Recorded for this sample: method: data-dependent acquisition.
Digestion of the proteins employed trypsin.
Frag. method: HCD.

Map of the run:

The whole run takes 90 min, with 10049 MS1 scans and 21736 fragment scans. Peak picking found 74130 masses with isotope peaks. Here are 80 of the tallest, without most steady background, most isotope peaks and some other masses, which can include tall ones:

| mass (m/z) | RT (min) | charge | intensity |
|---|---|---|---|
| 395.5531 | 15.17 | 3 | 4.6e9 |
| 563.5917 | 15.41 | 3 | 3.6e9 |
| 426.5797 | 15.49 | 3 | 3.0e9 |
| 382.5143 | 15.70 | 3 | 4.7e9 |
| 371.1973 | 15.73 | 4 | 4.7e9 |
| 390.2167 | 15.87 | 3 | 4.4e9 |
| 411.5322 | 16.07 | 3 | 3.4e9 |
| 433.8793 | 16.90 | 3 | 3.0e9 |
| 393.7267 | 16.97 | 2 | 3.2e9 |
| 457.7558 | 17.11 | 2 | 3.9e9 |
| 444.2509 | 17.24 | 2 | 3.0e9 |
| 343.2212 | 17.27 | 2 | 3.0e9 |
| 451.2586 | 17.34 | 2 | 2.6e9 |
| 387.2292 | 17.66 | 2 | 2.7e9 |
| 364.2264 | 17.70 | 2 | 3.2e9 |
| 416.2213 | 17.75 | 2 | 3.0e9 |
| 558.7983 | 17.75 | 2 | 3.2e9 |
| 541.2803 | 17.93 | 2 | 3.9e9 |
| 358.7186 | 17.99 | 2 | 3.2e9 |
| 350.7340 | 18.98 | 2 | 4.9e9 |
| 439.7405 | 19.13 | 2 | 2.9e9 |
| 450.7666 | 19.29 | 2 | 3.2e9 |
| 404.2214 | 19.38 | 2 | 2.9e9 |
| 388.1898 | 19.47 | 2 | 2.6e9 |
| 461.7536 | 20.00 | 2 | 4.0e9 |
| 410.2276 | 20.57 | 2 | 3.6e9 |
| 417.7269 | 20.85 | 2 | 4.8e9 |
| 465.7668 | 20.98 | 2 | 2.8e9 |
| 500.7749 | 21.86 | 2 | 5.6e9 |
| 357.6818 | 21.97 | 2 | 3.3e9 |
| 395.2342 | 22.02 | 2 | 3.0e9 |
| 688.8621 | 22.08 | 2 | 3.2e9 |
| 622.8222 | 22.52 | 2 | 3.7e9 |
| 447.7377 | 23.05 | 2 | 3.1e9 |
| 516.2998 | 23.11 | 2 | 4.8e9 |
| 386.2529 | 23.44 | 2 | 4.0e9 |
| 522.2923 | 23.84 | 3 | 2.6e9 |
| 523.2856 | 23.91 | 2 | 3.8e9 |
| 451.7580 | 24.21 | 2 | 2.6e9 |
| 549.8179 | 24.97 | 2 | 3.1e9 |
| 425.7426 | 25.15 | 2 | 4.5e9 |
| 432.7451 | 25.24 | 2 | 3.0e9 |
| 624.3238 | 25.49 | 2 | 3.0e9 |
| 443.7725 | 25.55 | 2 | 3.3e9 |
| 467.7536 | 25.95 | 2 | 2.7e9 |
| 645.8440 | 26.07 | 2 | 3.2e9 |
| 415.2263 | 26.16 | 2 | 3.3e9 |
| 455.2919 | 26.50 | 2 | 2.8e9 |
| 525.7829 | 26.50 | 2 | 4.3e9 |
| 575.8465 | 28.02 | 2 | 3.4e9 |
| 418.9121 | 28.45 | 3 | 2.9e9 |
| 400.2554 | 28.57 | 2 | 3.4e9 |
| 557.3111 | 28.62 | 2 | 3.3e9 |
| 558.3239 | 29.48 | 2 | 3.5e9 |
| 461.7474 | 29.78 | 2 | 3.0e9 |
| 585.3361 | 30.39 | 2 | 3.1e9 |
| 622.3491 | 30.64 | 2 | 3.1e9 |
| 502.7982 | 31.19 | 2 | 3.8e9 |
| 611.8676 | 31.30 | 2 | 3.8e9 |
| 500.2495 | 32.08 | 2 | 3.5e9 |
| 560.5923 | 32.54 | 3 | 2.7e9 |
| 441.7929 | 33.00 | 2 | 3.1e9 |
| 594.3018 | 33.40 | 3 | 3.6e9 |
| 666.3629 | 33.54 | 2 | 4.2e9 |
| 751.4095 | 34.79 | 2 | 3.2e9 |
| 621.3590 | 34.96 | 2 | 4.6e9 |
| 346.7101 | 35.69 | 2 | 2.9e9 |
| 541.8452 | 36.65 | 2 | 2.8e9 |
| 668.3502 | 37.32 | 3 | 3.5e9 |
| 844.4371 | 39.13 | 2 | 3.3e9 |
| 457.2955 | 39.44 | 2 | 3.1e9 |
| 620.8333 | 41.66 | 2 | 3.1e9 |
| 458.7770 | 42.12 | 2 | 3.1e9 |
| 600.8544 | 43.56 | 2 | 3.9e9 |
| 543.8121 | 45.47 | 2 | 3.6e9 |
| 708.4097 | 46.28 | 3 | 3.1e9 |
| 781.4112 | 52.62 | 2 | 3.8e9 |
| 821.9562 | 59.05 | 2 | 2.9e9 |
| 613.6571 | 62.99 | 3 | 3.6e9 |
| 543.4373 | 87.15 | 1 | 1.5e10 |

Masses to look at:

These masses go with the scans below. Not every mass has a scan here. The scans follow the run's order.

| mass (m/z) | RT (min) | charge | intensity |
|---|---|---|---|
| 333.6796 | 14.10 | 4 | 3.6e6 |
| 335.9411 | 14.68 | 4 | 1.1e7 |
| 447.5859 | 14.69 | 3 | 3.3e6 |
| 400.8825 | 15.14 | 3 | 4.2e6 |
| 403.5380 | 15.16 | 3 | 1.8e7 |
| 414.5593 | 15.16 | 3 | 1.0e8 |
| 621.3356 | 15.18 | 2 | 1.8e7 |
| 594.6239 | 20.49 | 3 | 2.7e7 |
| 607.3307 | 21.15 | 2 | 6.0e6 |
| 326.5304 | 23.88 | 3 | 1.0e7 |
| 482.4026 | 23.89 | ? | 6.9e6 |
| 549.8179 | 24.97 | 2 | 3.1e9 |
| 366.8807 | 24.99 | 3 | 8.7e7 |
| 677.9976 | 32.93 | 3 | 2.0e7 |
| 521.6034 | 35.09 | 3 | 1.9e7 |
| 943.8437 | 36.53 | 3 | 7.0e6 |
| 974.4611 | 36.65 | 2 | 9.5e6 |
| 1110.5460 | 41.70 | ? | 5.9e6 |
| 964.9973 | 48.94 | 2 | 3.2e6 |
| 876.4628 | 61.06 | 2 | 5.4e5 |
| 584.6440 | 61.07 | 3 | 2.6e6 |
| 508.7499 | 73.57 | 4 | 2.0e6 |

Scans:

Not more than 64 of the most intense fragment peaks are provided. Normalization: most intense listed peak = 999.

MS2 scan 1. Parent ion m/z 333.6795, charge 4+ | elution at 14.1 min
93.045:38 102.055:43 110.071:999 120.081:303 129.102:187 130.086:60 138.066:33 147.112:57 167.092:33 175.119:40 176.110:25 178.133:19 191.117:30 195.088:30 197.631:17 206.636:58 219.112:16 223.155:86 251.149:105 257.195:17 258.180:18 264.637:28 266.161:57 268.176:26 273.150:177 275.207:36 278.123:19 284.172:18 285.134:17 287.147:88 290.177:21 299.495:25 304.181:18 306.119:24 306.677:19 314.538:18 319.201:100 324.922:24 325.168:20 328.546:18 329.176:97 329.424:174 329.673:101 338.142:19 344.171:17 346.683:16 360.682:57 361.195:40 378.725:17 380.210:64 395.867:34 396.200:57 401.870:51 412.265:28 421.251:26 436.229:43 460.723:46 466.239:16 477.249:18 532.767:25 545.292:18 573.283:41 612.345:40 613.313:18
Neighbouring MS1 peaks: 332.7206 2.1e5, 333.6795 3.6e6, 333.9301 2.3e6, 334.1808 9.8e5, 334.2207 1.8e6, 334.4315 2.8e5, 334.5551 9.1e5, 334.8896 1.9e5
Fragment assignments: 147.11 (y1 +K) | 275.21 (y2 +K) | 412.27 (y3 +H) | 206.64 (y3++) | 612.35 (y5 +AE) | 306.68 (y5++) | 380.21 (y6++ +F) | 299.50 (y7+++ +H) | 477.25 (y8++ +G) | 251.15 (b2 +HL) | 436.23 (b4 +QG) | 573.28 (b5 +H) | 287.15 (b5++) | 360.68 (b6++ +F) | 396.20 (b7++ +A) | 460.72 (b8++ +E) | 395.87 (b10+++ +HK) | 129.10 (y1-H2O) | 130.09 (y1-NH3) | 257.20 (y2-H2O) | 258.18 (y2-NH3) | 532.77 (y9-NH3++) | 223.16 (a2) | 545.29 (a5) | 329.18 (parent-H2O++++) | 329.42 (parent-NH3++++) | 167.09 (int(GH-CO)) | 191.12 (int(FA-CO)) | 195.09 (int(GH)) | 219.11 (int(FA)) | 266.16 (int(HK)) | 285.13 (int(HF)) | 466.24 (int(AEHK)) | 102.06 (immonium E) | 110.07 (immonium H) | 120.08 (immonium F) | 329.67 (parent-NH3++++ iso1)
Hits: {"HLQGHFAEHKK": "99%"}

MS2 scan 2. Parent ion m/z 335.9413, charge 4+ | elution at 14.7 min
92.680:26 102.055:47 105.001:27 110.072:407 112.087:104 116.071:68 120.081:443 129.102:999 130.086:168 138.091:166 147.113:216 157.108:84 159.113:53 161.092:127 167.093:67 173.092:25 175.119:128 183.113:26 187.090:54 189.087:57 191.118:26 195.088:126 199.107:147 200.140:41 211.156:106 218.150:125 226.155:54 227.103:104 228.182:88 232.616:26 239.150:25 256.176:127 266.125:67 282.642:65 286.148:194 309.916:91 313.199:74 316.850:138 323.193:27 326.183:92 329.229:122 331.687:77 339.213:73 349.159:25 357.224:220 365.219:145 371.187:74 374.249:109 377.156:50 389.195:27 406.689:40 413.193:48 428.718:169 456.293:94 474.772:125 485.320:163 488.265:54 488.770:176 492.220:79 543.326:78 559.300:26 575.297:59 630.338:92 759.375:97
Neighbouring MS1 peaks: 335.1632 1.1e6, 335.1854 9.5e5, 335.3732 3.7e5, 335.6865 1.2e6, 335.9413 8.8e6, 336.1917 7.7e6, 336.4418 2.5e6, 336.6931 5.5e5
Fragment assignments: 147.11 (y1 +K) | 218.15 (y2 +A) | 365.22 (y3 +F) | 183.11 (y3++) | 559.30 (y5 +GH) | 630.34 (y6 +A) | 759.38 (y7 +E) | 428.72 (y8++ +P) | 286.15 (y8+++) | 256.18 (b2 +RV) | 357.22 (b3 +T) | 485.32 (b4 +K) | 488.77 (b9++) | 326.18 (b9+++) | 129.10 (y1-H2O) | 130.09 (y1-NH3) | 200.14 (y2-H2O) | 371.19 (y7-H2O++) | 239.15 (b2-NH3) | 120.08 (b2-NH3++) | 339.21 (b3-H2O) | 228.18 (a2) | 329.23 (a3) | 331.69 (parent-NH3++++) | 167.09 (int(GH-CO)) | 195.09 (int(GH)) | 199.11 (int(PE-CO)) | 226.16 (int(KP)) | 227.10 (int(PE)) | 266.13 (int(AGH)) | 413.19 (int(AGHF)) | 492.22 (int(PEAGH)) | 102.06 (immonium E) | 110.07 (immonium H) | 112.09 (immonium R-NH3)
Hits: {"RVTKPEAGHFAK": "99%"}

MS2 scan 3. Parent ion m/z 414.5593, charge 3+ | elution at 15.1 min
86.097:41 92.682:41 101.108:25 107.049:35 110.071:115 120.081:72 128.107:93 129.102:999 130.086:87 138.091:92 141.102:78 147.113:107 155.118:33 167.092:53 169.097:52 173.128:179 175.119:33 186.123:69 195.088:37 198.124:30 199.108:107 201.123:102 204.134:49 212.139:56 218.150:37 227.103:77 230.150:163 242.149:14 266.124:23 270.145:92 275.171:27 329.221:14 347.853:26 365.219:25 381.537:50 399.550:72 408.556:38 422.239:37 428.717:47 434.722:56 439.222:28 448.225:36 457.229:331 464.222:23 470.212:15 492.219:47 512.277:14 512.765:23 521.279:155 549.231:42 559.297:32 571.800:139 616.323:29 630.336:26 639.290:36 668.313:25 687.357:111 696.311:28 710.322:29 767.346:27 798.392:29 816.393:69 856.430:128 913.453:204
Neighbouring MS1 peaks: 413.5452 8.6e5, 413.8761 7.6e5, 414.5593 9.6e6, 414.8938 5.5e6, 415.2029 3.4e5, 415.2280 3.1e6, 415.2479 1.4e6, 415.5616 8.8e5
Fragment assignments: no assignments
Hits: no confident match

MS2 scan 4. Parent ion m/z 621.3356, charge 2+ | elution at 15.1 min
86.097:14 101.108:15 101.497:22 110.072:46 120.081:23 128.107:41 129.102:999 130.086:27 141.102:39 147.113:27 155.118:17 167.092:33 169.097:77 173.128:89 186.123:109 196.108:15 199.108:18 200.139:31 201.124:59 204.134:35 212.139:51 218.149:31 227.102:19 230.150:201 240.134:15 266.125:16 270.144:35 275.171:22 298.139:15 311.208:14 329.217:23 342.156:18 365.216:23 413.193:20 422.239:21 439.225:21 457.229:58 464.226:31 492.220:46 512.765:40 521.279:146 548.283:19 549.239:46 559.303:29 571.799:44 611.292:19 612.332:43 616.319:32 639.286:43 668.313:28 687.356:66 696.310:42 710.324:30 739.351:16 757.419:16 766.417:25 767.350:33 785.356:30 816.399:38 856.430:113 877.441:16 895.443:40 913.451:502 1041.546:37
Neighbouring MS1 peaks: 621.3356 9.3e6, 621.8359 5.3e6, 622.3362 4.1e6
Fragment assignments: no assignments
Hits: unidentified

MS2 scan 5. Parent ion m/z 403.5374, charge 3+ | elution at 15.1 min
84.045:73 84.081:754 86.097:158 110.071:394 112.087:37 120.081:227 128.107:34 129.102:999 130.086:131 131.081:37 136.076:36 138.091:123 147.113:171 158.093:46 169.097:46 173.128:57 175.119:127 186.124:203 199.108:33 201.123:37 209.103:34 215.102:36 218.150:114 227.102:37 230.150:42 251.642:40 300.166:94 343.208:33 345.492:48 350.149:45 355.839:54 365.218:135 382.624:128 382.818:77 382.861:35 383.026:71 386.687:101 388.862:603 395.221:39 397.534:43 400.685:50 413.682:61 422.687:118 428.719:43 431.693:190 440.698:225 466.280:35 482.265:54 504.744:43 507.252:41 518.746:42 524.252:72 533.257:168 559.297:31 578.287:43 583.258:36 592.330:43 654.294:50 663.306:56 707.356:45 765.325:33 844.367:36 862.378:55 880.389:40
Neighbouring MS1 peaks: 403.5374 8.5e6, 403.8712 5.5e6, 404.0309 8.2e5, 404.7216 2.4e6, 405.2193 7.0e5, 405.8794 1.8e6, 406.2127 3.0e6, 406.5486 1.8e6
Relative to scan 2, this peptide measures about 132.15 Da lighter. Recurring here: scan 2's y1, y2, y3 and y5.
Fragment assignments: 147.11 (y1 +K) | 218.15 (y2 +A) | 365.22 (y3 +F) | 251.64 (y4++ +H) | 559.30 (y5 +G) | 880.39 (y8 +PE[Cation:Al]A) | 440.70 (y8++) | 504.74 (y9++ +K) | 201.12 (b2 +VT) | 129.10 (y1-H2O) | 130.09 (y1-NH3) | 765.33 (y7-H2O) | 862.38 (y8-H2O) | 431.69 (y8-H2O++) | 173.13 (a2) | 397.53 (parent-H2O+++) | 84.08 (immonium K-NH3) | 110.07 (immonium H) | 120.08 (immonium F)
Hits: {"VTKPEAGHFAK and an aluminium ion in place of three protons (+23.958 Da), position not fixed by the fragments": "90%"}

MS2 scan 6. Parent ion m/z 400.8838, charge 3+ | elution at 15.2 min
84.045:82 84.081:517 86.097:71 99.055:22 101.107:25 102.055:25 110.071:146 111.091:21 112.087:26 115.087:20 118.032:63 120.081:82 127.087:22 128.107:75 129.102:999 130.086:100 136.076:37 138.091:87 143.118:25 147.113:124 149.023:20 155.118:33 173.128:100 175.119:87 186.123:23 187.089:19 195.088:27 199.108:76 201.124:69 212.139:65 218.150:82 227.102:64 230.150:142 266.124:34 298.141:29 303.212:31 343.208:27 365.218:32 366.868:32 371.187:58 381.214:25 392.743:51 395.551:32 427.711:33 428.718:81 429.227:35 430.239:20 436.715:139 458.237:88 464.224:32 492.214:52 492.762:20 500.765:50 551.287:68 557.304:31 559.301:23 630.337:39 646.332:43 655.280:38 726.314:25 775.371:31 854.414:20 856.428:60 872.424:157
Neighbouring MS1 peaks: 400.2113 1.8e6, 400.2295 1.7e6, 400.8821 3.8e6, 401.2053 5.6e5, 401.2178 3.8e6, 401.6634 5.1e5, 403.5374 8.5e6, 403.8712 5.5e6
Fragment assignments: 147.11 (y1 +K) | 218.15 (y2 +A) | 365.22 (y3 +F) | 646.33 (y6 +AGH[Oxidation]) | 775.37 (y7 +E) | 872.42 (y8 +P) | 436.72 (y8++) | 500.77 (y9++ +K) | 551.29 (y10++ +T) | 201.12 (b2 +VT) | 129.10 (y1-H2O) | 130.09 (y1-NH3) | 854.41 (y8-H2O) | 427.71 (y8-H2O++) | 173.13 (a2) | 298.14 (int(PEA)) | 655.28 (int(PEAGH[Oxidation]F)) | 84.05 (immonium E-H2O) | 84.08 (immonium K-NH3) | 101.11 (immonium K) | 102.06 (immonium E) | 110.07 (immonium H) | 120.08 (immonium F)
Hits: {"VTKPEAGH[Oxidation]FAK": "40%", "VTKP[Oxidation]EAGHFAK": "20%"}
Positional isomers that this scan does not fully resolve.

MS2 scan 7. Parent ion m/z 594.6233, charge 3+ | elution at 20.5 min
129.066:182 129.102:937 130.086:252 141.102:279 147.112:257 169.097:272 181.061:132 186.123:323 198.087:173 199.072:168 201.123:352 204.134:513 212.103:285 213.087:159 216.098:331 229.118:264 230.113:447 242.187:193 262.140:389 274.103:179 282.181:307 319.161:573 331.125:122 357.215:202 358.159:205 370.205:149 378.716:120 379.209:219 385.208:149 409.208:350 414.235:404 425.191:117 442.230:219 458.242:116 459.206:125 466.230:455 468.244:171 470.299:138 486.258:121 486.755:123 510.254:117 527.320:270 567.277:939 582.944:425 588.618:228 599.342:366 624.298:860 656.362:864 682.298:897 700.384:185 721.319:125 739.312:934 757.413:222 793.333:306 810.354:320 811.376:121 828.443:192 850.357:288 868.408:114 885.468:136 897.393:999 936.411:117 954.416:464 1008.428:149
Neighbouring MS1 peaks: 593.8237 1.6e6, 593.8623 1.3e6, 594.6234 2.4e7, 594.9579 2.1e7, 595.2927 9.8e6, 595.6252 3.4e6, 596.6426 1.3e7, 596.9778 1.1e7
Fragment assignments: 147.11 (y1 +K) | 262.14 (y2 +D) | 409.21 (y3 +F) | 510.25 (y4 +T) | 567.28 (y5 +G) | 682.30 (y6 +D) | 810.35 (y7 +Q) | 897.39 (y8 +S) | 414.24 (b3 +[Carbamidomethyl]-LKD) | 527.32 (b4 +L) | 656.36 (b5 +E) | 757.41 (b6 +T) | 379.21 (b6++) | 885.47 (b7 +Q) | 486.76 (b8++ +S) | 129.10 (y1-H2O) | 130.09 (y1-NH3) | 793.33 (y7-NH3) | 1008.43 (y9-NH3) | 282.18 (b2-NH3) | 141.10 (b2-H2O++) | 370.21 (b6-H2O++) | 588.62 (parent-H2O+++) | 198.09 (int(QS-H2O)) | 201.12 (int(DL-CO)) | 212.10 (int(TQ-H2O)) | 216.10 (int(QS)) | 229.12 (int(DL)) | 230.11 (int(TQ)) | 274.10 (int(DGT)) | 331.13 (int(SQD)) | 357.22 (int(KDL)) | 358.16 (int(DLE)) | 459.21 (int(DLET)) | 486.26 (int(KDLE))
Hits: {"[Carbamidomethyl]-LKDLETQSQDGTFDK": "40%", "LKD[Carbamidomethyl]LETQSQDGTFDK": "15%", "LKDLE[Carbamidomethyl]TQSQDGTFDK": "10%", "LK[Carbamidomethyl]DLETQSQDGTFDK": "5%"}
Positional isomers that this scan does not fully resolve.

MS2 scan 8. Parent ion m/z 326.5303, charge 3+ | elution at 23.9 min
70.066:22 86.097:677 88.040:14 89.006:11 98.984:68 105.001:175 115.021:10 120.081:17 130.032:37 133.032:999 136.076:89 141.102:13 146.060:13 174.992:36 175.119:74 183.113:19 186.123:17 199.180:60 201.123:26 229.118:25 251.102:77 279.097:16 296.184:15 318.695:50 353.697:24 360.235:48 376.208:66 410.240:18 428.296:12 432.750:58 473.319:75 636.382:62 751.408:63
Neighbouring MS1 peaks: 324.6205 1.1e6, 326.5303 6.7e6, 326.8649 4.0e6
Fragment assignments: 175.12 (y1 +R) | 360.24 (y2 +K[Carbamidomethyl]) | 473.32 (y3 +L) | 636.38 (y4 +Y) | 318.70 (y4++) | 751.41 (y5 +D) | 376.21 (y5++) | 432.75 (y6++ +L) | 199.18 (a2) | 201.12 (int(LD-CO)) | 229.12 (int(LD)) | 251.10 (int(DY-CO)) | 279.10 (int(DY)) | 86.10 (immonium L/I) | 88.04 (immonium D) | 136.08 (immonium Y)
Hits: {"LLDYLK[Carbamidomethyl]R": "90%"}

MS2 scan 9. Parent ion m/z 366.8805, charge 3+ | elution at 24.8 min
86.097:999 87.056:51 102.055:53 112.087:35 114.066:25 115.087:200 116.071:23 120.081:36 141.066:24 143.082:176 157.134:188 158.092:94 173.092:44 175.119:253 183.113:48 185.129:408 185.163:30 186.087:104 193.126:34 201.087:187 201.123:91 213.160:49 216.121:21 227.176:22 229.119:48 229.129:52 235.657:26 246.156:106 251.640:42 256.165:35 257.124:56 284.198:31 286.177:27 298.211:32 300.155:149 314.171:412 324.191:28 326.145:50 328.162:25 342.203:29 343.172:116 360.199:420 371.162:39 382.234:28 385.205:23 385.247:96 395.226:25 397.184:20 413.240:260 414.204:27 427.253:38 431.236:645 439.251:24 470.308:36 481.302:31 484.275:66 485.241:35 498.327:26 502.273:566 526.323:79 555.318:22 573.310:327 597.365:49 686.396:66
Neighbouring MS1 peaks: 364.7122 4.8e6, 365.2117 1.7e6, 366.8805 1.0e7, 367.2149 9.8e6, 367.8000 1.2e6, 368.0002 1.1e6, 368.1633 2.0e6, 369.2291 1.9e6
Fragment assignments: 175.12 (y1 +R) | 246.16 (y2 +A) | 360.20 (y3 +N) | 431.24 (y4 +A) | 216.12 (y4++) | 502.27 (y5 +A) | 251.64 (y5++) | 573.31 (y6 +A) | 686.40 (y7 +L) | 185.13 (b2 +LA) | 314.17 (b3 +E) | 413.24 (b4 +V) | 526.32 (b5 +L) | 597.37 (b6 +A) | 158.09 (y1-NH3) | 229.13 (y2-NH3) | 343.17 (y3-NH3) | 395.23 (b4-H2O) | 157.13 (a2) | 286.18 (a3) | 385.25 (a4) | 498.33 (a5) | 115.09 (int(AA-CO)) | 143.08 (int(AA)) | 173.09 (int(AE-CO)) | 185.16 (int(VL-CO)) | 186.09 (int(AN)) | 201.09 (int(AE)) | 201.12 (int(EV-CO)) | 213.16 (int(VL)) | 229.12 (int(EV)) | 256.17 (int(LAA)) | 257.12 (int(AAN)) | 284.20 (int(VLA)) | 300.16 (int(AEV)) | 324.19 (int(EVL-H2O)) | 328.16 (int(AAAN)) | 342.20 (int(EVL)) | 86.10 (immonium L/I) | 87.06 (immonium N) | 102.06 (immonium E) | 112.09 (immonium R-NH3)
Hits: {"LAEVLAAANAR": "99%"}

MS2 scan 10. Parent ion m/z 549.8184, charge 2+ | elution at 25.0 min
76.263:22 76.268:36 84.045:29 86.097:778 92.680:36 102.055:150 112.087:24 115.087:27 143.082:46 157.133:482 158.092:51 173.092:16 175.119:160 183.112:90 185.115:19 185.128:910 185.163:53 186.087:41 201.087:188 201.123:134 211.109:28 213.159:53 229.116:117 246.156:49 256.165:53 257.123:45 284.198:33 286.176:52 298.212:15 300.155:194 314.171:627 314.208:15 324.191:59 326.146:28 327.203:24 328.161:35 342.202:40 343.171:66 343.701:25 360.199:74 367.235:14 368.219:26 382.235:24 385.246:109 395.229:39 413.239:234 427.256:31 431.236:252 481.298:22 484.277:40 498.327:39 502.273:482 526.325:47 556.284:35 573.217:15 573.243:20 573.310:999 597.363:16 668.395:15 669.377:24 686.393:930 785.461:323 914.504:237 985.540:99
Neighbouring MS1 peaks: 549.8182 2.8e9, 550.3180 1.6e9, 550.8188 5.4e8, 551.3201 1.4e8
The same neutral mass as scan 9, at another charge and at about the same time. Shared peaks include scan 9's b6, y1, y2, y3, y4, y5, y6 and y7.
Fragment assignments: 175.12 (y1 +R) | 246.16 (y2 +A) | 360.20 (y3 +N) | 431.24 (y4 +A) | 502.27 (y5 +A) | 573.31 (y6 +A) | 686.39 (y7 +L) | 343.70 (y7++) | 785.46 (y8 +V) | 914.50 (y9 +E) | 985.54 (y10 +A) | 185.13 (b2 +LA) | 314.17 (b3 +E) | 413.24 (b4 +V) | 526.33 (b5 +L) | 597.36 (b6 +A) | 668.40 (b7 +A) | 158.09 (y1-NH3) | 343.17 (y3-NH3) | 556.28 (y6-NH3) | 395.23 (b4-H2O) | 157.13 (a2) | 286.18 (a3) | 385.25 (a4) | 498.33 (a5) | 115.09 (int(AA-CO)) | 143.08 (int(AA)) | 173.09 (int(AE-CO)) | 185.16 (int(VL-CO)) | 186.09 (int(AN)) | 201.09 (int(AE)) | 201.12 (int(EV-CO)) | 211.11 (int(EV-H2O)) | 213.16 (int(VL)) | 229.12 (int(EV)) | 256.17 (int(LAA)) | 257.12 (int(AAN)) | 284.20 (int(VLA)) | 300.16 (int(AEV)) | 324.19 (int(EVL-H2O)) | 327.20 (int(LAAA)) | 328.16 (int(AAAN)) | 342.20 (int(EVL)) | 84.05 (immonium E-H2O) | 86.10 (immonium L/I) | 102.06 (immonium E) | 112.09 (immonium R-NH3)
Hits: {"LAEVLAAANAR": "99%"}

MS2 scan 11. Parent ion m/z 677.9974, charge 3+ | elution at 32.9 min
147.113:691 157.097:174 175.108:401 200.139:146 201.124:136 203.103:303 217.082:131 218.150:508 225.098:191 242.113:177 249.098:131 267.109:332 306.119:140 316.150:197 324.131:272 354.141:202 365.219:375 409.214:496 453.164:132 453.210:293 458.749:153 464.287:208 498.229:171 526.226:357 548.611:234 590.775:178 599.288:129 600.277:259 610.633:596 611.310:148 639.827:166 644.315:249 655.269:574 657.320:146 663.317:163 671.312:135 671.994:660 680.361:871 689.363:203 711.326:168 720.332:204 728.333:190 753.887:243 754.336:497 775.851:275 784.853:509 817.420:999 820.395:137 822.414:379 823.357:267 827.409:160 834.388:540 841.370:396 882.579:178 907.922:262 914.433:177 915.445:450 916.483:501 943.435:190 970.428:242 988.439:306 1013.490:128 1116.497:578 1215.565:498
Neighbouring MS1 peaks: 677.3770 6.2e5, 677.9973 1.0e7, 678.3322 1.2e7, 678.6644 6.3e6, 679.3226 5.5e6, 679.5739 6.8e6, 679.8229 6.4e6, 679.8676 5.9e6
Fragment assignments: 147.11 (y1 +K) | 218.15 (y2 +A) | 365.22 (y3 +F) | 464.29 (y4 +V) | 680.36 (y6 +SE) | 817.42 (y7 +H) | 409.21 (y7++) | 916.48 (y8 +V) | 458.75 (y8++) | 639.83 (y11++ +SFQ) | 689.36 (y12++ +V) | 753.89 (y13++ +E) | 822.41 (y14++ +H) | 915.45 (y16++ +GE) | 610.63 (y16+++) | 644.32 (y17+++ +T) | 203.10 (b2 +TT) | 526.23 (b5 +GEH) | 655.27 (b6 +E) | 754.34 (b7 +V) | 841.37 (b8 +S) | 988.44 (b9 +F) | 1116.50 (b10 +Q) | 1215.57 (b11 +V) | 720.33 (b13++ +HS) | 784.85 (b14++ +E) | 834.39 (b15++ +V) | 907.92 (b16++ +F) | 943.44 (b17++ +A) | 200.14 (y2-H2O) | 201.12 (y2-NH3) | 242.11 (b3-H2O) | 823.36 (b8-H2O) | 970.43 (b9-H2O) | 711.33 (b13-H2O++) | 775.85 (b14-H2O++) | 175.11 (a2) | 498.23 (a5) | 671.99 (parent-H2O+++) | 217.08 (int(SE)) | 225.10 (int(HS)) | 249.10 (int(EH-H2O)) | 267.11 (int(EH)) | 306.12 (int(GEH-H2O)) | 316.15 (int(EVS)) | 324.13 (int(GEH)) | 354.14 (int(HSE)) | 453.21 (int(HEVS))
Hits: {"TTGEHEVSFQVHSEVFAK": "99%"}

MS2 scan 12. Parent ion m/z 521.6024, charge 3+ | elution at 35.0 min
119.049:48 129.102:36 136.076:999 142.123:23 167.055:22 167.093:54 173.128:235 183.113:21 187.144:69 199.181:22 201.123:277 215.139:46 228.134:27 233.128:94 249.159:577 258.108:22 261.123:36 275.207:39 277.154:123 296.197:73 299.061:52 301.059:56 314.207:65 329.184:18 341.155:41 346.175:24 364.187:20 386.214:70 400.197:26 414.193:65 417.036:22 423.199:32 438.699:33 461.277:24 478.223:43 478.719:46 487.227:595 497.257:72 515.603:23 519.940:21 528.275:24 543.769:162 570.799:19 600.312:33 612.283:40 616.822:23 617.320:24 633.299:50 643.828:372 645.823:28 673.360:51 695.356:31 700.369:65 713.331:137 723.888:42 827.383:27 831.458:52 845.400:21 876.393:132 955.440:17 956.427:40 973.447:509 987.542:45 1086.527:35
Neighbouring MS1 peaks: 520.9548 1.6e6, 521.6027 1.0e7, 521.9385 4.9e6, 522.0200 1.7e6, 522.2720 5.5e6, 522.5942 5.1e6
Fragment assignments: 341.16 (y2 +H[Carbamidomethyl]Q) | 497.26 (y3 +R) | 612.28 (y4 +D) | 713.33 (y5 +T) | 876.39 (y6 +Y) | 438.70 (y6++) | 973.45 (y7 +P) | 487.23 (y7++) | 1086.53 (y8 +L) | 543.77 (y8++) | 600.31 (y9++ +L) | 643.83 (y10++ +S) | 700.37 (y11++ +L) | 277.15 (b2 +YL) | 364.19 (b3 +S) | 955.44 (y7-H2O) | 956.43 (y7-NH3) | 478.22 (y7-H2O++) | 346.18 (b3-H2O) | 249.16 (a2) | 515.60 (parent-H2O+++) | 173.13 (int(LS-CO)) | 183.11 (int(LS-H2O)) | 201.12 (int(LS)) | 233.13 (int(PY-CO)) | 261.12 (int(PY)) | 296.20 (int(LSL-H2O)) | 314.21 (int(LSL)) | 633.30 (int(PYTDR)) | 827.38 (int(PYTDRH[Carbamidomethyl])) | 136.08 (immonium Y)
Hits: {"YLSLLPYTDRH[Carbamidomethyl]Q": "75%"}

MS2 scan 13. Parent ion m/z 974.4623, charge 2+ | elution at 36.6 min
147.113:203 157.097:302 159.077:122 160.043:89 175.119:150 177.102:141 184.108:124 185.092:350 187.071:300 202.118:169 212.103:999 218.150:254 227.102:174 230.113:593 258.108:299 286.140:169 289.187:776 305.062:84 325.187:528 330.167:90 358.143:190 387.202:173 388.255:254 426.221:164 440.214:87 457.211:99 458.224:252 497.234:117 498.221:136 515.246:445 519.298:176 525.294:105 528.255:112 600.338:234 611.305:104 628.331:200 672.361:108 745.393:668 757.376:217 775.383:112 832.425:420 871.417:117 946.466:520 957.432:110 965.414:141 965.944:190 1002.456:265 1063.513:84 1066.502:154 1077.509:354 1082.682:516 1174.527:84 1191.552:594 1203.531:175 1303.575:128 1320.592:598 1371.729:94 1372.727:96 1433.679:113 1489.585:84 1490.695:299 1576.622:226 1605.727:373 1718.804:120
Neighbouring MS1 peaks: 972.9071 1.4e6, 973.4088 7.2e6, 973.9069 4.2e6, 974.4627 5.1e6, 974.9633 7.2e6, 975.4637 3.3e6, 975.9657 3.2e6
Fragment assignments: 147.11 (y1 +K) | 218.15 (y2 +A) | 289.19 (y3 +A) | 388.26 (y4 +V) | 519.30 (y5 +M) | 745.39 (y7 +PE) | 832.43 (y8 +S) | 946.47 (y9 +N) | 1077.51 (y10 +M) | 1191.55 (y11 +N) | 1320.59 (y12 +E) | 1433.68 (y13 +L) | 1490.70 (y14 +G) | 1605.73 (y15 +D) | 1718.80 (y16 +I) | 230.11 (b2 +[Carbamidomethyl]-AT) | 458.22 (b4 +ID) | 515.25 (b5 +G) | 628.33 (b6 +L) | 757.38 (b7 +E) | 871.42 (b8 +N) | 1002.46 (b9 +M) | 1203.53 (b11 +NS) | 1174.53 (y11-NH3) | 1303.58 (y12-NH3) | 212.10 (b2-H2O) | 325.19 (b3-H2O) | 440.21 (b4-H2O) | 497.23 (b5-H2O) | 202.12 (a2) | 600.34 (a6) | 965.94 (parent-NH3++) | 157.10 (int(SP-CO)) | 185.09 (int(SP)) | 227.10 (int(PE)) | 286.14 (int(IDG)) | 330.17 (int(TID)) | 358.14 (int(PEM)) | 457.21 (int(PEMV))
Hits: {"[Carbamidomethyl]-ATIDGLENMNSPEMVAAK": "25%"}

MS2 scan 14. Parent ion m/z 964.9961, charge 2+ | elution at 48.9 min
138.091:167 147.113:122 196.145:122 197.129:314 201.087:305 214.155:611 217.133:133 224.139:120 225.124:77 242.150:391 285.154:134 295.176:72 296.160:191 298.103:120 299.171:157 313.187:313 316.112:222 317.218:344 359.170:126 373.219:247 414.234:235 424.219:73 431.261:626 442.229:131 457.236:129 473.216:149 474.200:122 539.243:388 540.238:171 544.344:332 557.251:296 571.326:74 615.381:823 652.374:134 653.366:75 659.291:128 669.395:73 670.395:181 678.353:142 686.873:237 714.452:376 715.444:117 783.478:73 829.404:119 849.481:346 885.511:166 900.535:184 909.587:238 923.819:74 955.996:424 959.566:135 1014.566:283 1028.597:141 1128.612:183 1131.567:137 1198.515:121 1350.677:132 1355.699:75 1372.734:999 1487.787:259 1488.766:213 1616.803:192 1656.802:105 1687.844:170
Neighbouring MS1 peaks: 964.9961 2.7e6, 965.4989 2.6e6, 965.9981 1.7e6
Fragment assignments: 147.11 (y1 +K) | 317.22 (y2 +K[Acetyl]) | 431.26 (y3 +N) | 544.34 (y4 +L) | 615.38 (y5 +A) | 714.45 (y6 +V) | 900.54 (y7 +W) | 1014.57 (y8 +N) | 1128.61 (y9 +N) | 1372.73 (y11 +PF) | 686.87 (y11++) | 1616.80 (y13 +ED) | 1687.84 (y14 +A) | 242.15 (b2 +QL) | 313.19 (b3 +A) | 442.23 (b4 +E) | 557.25 (b5 +D) | 414.23 (y3-NH3) | 1355.70 (y11-NH3) | 678.35 (y11-NH3++) | 224.14 (b2-H2O) | 225.12 (b2-NH3) | 295.18 (b3-H2O) | 296.16 (b3-NH3) | 424.22 (b4-H2O) | 539.24 (b5-H2O) | 1198.52 (b10-NH3) | 214.16 (a2) | 956.00 (parent-H2O++) | 201.09 (int(AE)) | 285.15 (int(NK[Acetyl])) | 298.10 (int(AED-H2O)) | 299.17 (int(ALN)) | 316.11 (int(AED)) | 359.17 (int(PFN)) | 473.22 (int(PFNN)) | 474.20 (int(DPFN)) | 659.29 (int(PFNNW))
Hits: {"QLAEDPFNNWVALNK[Acetyl]K": "90%"}

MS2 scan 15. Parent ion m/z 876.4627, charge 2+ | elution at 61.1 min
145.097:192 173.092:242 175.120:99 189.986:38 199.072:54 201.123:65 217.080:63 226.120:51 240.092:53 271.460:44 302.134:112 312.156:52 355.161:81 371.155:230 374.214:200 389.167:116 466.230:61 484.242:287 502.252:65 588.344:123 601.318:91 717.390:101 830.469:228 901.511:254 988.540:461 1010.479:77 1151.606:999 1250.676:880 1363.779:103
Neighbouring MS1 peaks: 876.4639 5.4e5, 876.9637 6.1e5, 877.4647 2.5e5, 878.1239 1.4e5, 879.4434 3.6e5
Fragment assignments: 175.12 (y1 +R) | 374.21 (y3 +AQ) | 588.34 (y5 +TL) | 717.39 (y6 +E) | 830.47 (y7 +L) | 901.51 (y8 +A) | 988.54 (y9 +S) | 1151.61 (y10 +Y) | 1250.68 (y11 +V) | 173.09 (b2 +TA) | 302.13 (b3 +E) | 389.17 (b4 +S) | 502.25 (b5 +I) | 601.32 (b6 +V) | 371.16 (b4-H2O) | 484.24 (b5-H2O) | 145.10 (a2) | 199.07 (int(ES-H2O)) | 201.12 (int(SI)) | 217.08 (int(ES))
Hits: {"TAESIVYSALETLAQR": "99%"}

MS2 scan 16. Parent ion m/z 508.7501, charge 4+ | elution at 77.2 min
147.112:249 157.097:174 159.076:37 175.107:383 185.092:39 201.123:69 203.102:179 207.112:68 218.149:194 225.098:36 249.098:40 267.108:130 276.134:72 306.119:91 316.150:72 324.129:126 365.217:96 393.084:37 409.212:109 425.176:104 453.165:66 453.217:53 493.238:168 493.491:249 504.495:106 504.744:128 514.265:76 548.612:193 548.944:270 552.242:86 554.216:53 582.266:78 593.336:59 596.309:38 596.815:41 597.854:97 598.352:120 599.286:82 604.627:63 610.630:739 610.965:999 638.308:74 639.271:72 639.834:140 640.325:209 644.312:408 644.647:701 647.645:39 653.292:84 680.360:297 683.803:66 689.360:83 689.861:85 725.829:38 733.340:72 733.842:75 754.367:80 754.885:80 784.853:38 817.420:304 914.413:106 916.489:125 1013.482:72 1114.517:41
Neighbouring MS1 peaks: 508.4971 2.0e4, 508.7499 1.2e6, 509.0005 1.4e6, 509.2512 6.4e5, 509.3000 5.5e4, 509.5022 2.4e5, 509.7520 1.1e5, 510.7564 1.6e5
Same neutral mass as scan 11, at another charge, but 44 min later. Shared peaks include that scan's y3, y6, y7, y7++, y8, y12++, y16+++ and y17+++.
Fragment assignments: 147.11 (y1 +K) | 218.15 (y2 +A) | 365.22 (y3 +F) | 680.36 (y6 +SEV) | 817.42 (y7 +H) | 409.21 (y7++) | 916.49 (y8 +V) | 596.31 (y10++ +FQ) | 689.36 (y12++ +VS) | 548.61 (y14+++ +HE) | 610.63 (y16+++ +GE) | 644.31 (y17+++ +T) | 203.10 (b2 +TT) | 784.85 (b14++) | 201.12 (y2-NH3) | 514.27 (y9-NH3++) | 185.09 (b2-H2O) | 175.11 (a2) | 504.50 (parent-NH3++++) | 159.08 (int(TG)) | 225.10 (int(HS)) | 249.10 (int(EH-H2O)) | 267.11 (int(EH)) | 276.13 (int(FQ)) | 306.12 (int(GEH-H2O)) | 316.15 (int(EVS)) | 324.13 (int(GEH)) | 425.18 (int(TGEH)) | 504.74 (parent-NH3++++ iso1) | 548.94 (y14+++ iso1) | 596.82 (y10++ iso1) | 610.97 (y16+++ iso1) | 644.65 (y17+++ iso1) | 689.86 (y12++ iso1)
Hits: {"TTGEHEVSFQVHSEVFAK": "99%"}

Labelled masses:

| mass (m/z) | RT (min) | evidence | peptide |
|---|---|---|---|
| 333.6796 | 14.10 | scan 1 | HLQGHFAEHKK |
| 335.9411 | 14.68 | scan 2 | RVTKPEAGHFAK |
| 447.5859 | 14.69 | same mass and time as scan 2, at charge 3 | RVTKPEAGHFAK |
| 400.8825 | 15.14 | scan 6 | VTKPEAGH[Oxidation]FAK (only a guess) |
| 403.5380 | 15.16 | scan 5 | VTKPEAGHFAK plus an aluminium ion in place of three protons (+23.958 Da), site not determined |
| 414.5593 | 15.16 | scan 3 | not assigned |
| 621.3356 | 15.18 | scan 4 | not assigned |
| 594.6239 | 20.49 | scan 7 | [Carbamidomethyl]-LKDLETQSQDGTFDK (only a guess) |
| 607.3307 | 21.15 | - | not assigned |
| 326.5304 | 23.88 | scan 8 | LLDYLK[Carbamidomethyl]R |
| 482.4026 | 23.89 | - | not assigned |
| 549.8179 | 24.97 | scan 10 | LAEVLAAANAR |
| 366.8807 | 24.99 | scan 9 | LAEVLAAANAR |
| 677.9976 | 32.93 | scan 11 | TTGEHEVSFQVHSEVFAK |
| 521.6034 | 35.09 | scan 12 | YLSLLPYTDRH[Carbamidomethyl]Q (uncertain) |
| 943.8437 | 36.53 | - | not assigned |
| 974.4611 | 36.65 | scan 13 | [Carbamidomethyl]-ATIDGLENMNSPEMVAAK (only a guess) |
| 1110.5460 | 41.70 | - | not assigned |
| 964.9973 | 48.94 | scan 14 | QLAEDPFNNWVALNK[Acetyl]K |
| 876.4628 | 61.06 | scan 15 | TAESIVYSALETLAQR |
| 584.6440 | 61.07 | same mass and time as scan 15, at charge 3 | TAESIVYSALETLAQR |
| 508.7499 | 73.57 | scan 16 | TTGEHEVSFQVHSEVFAK |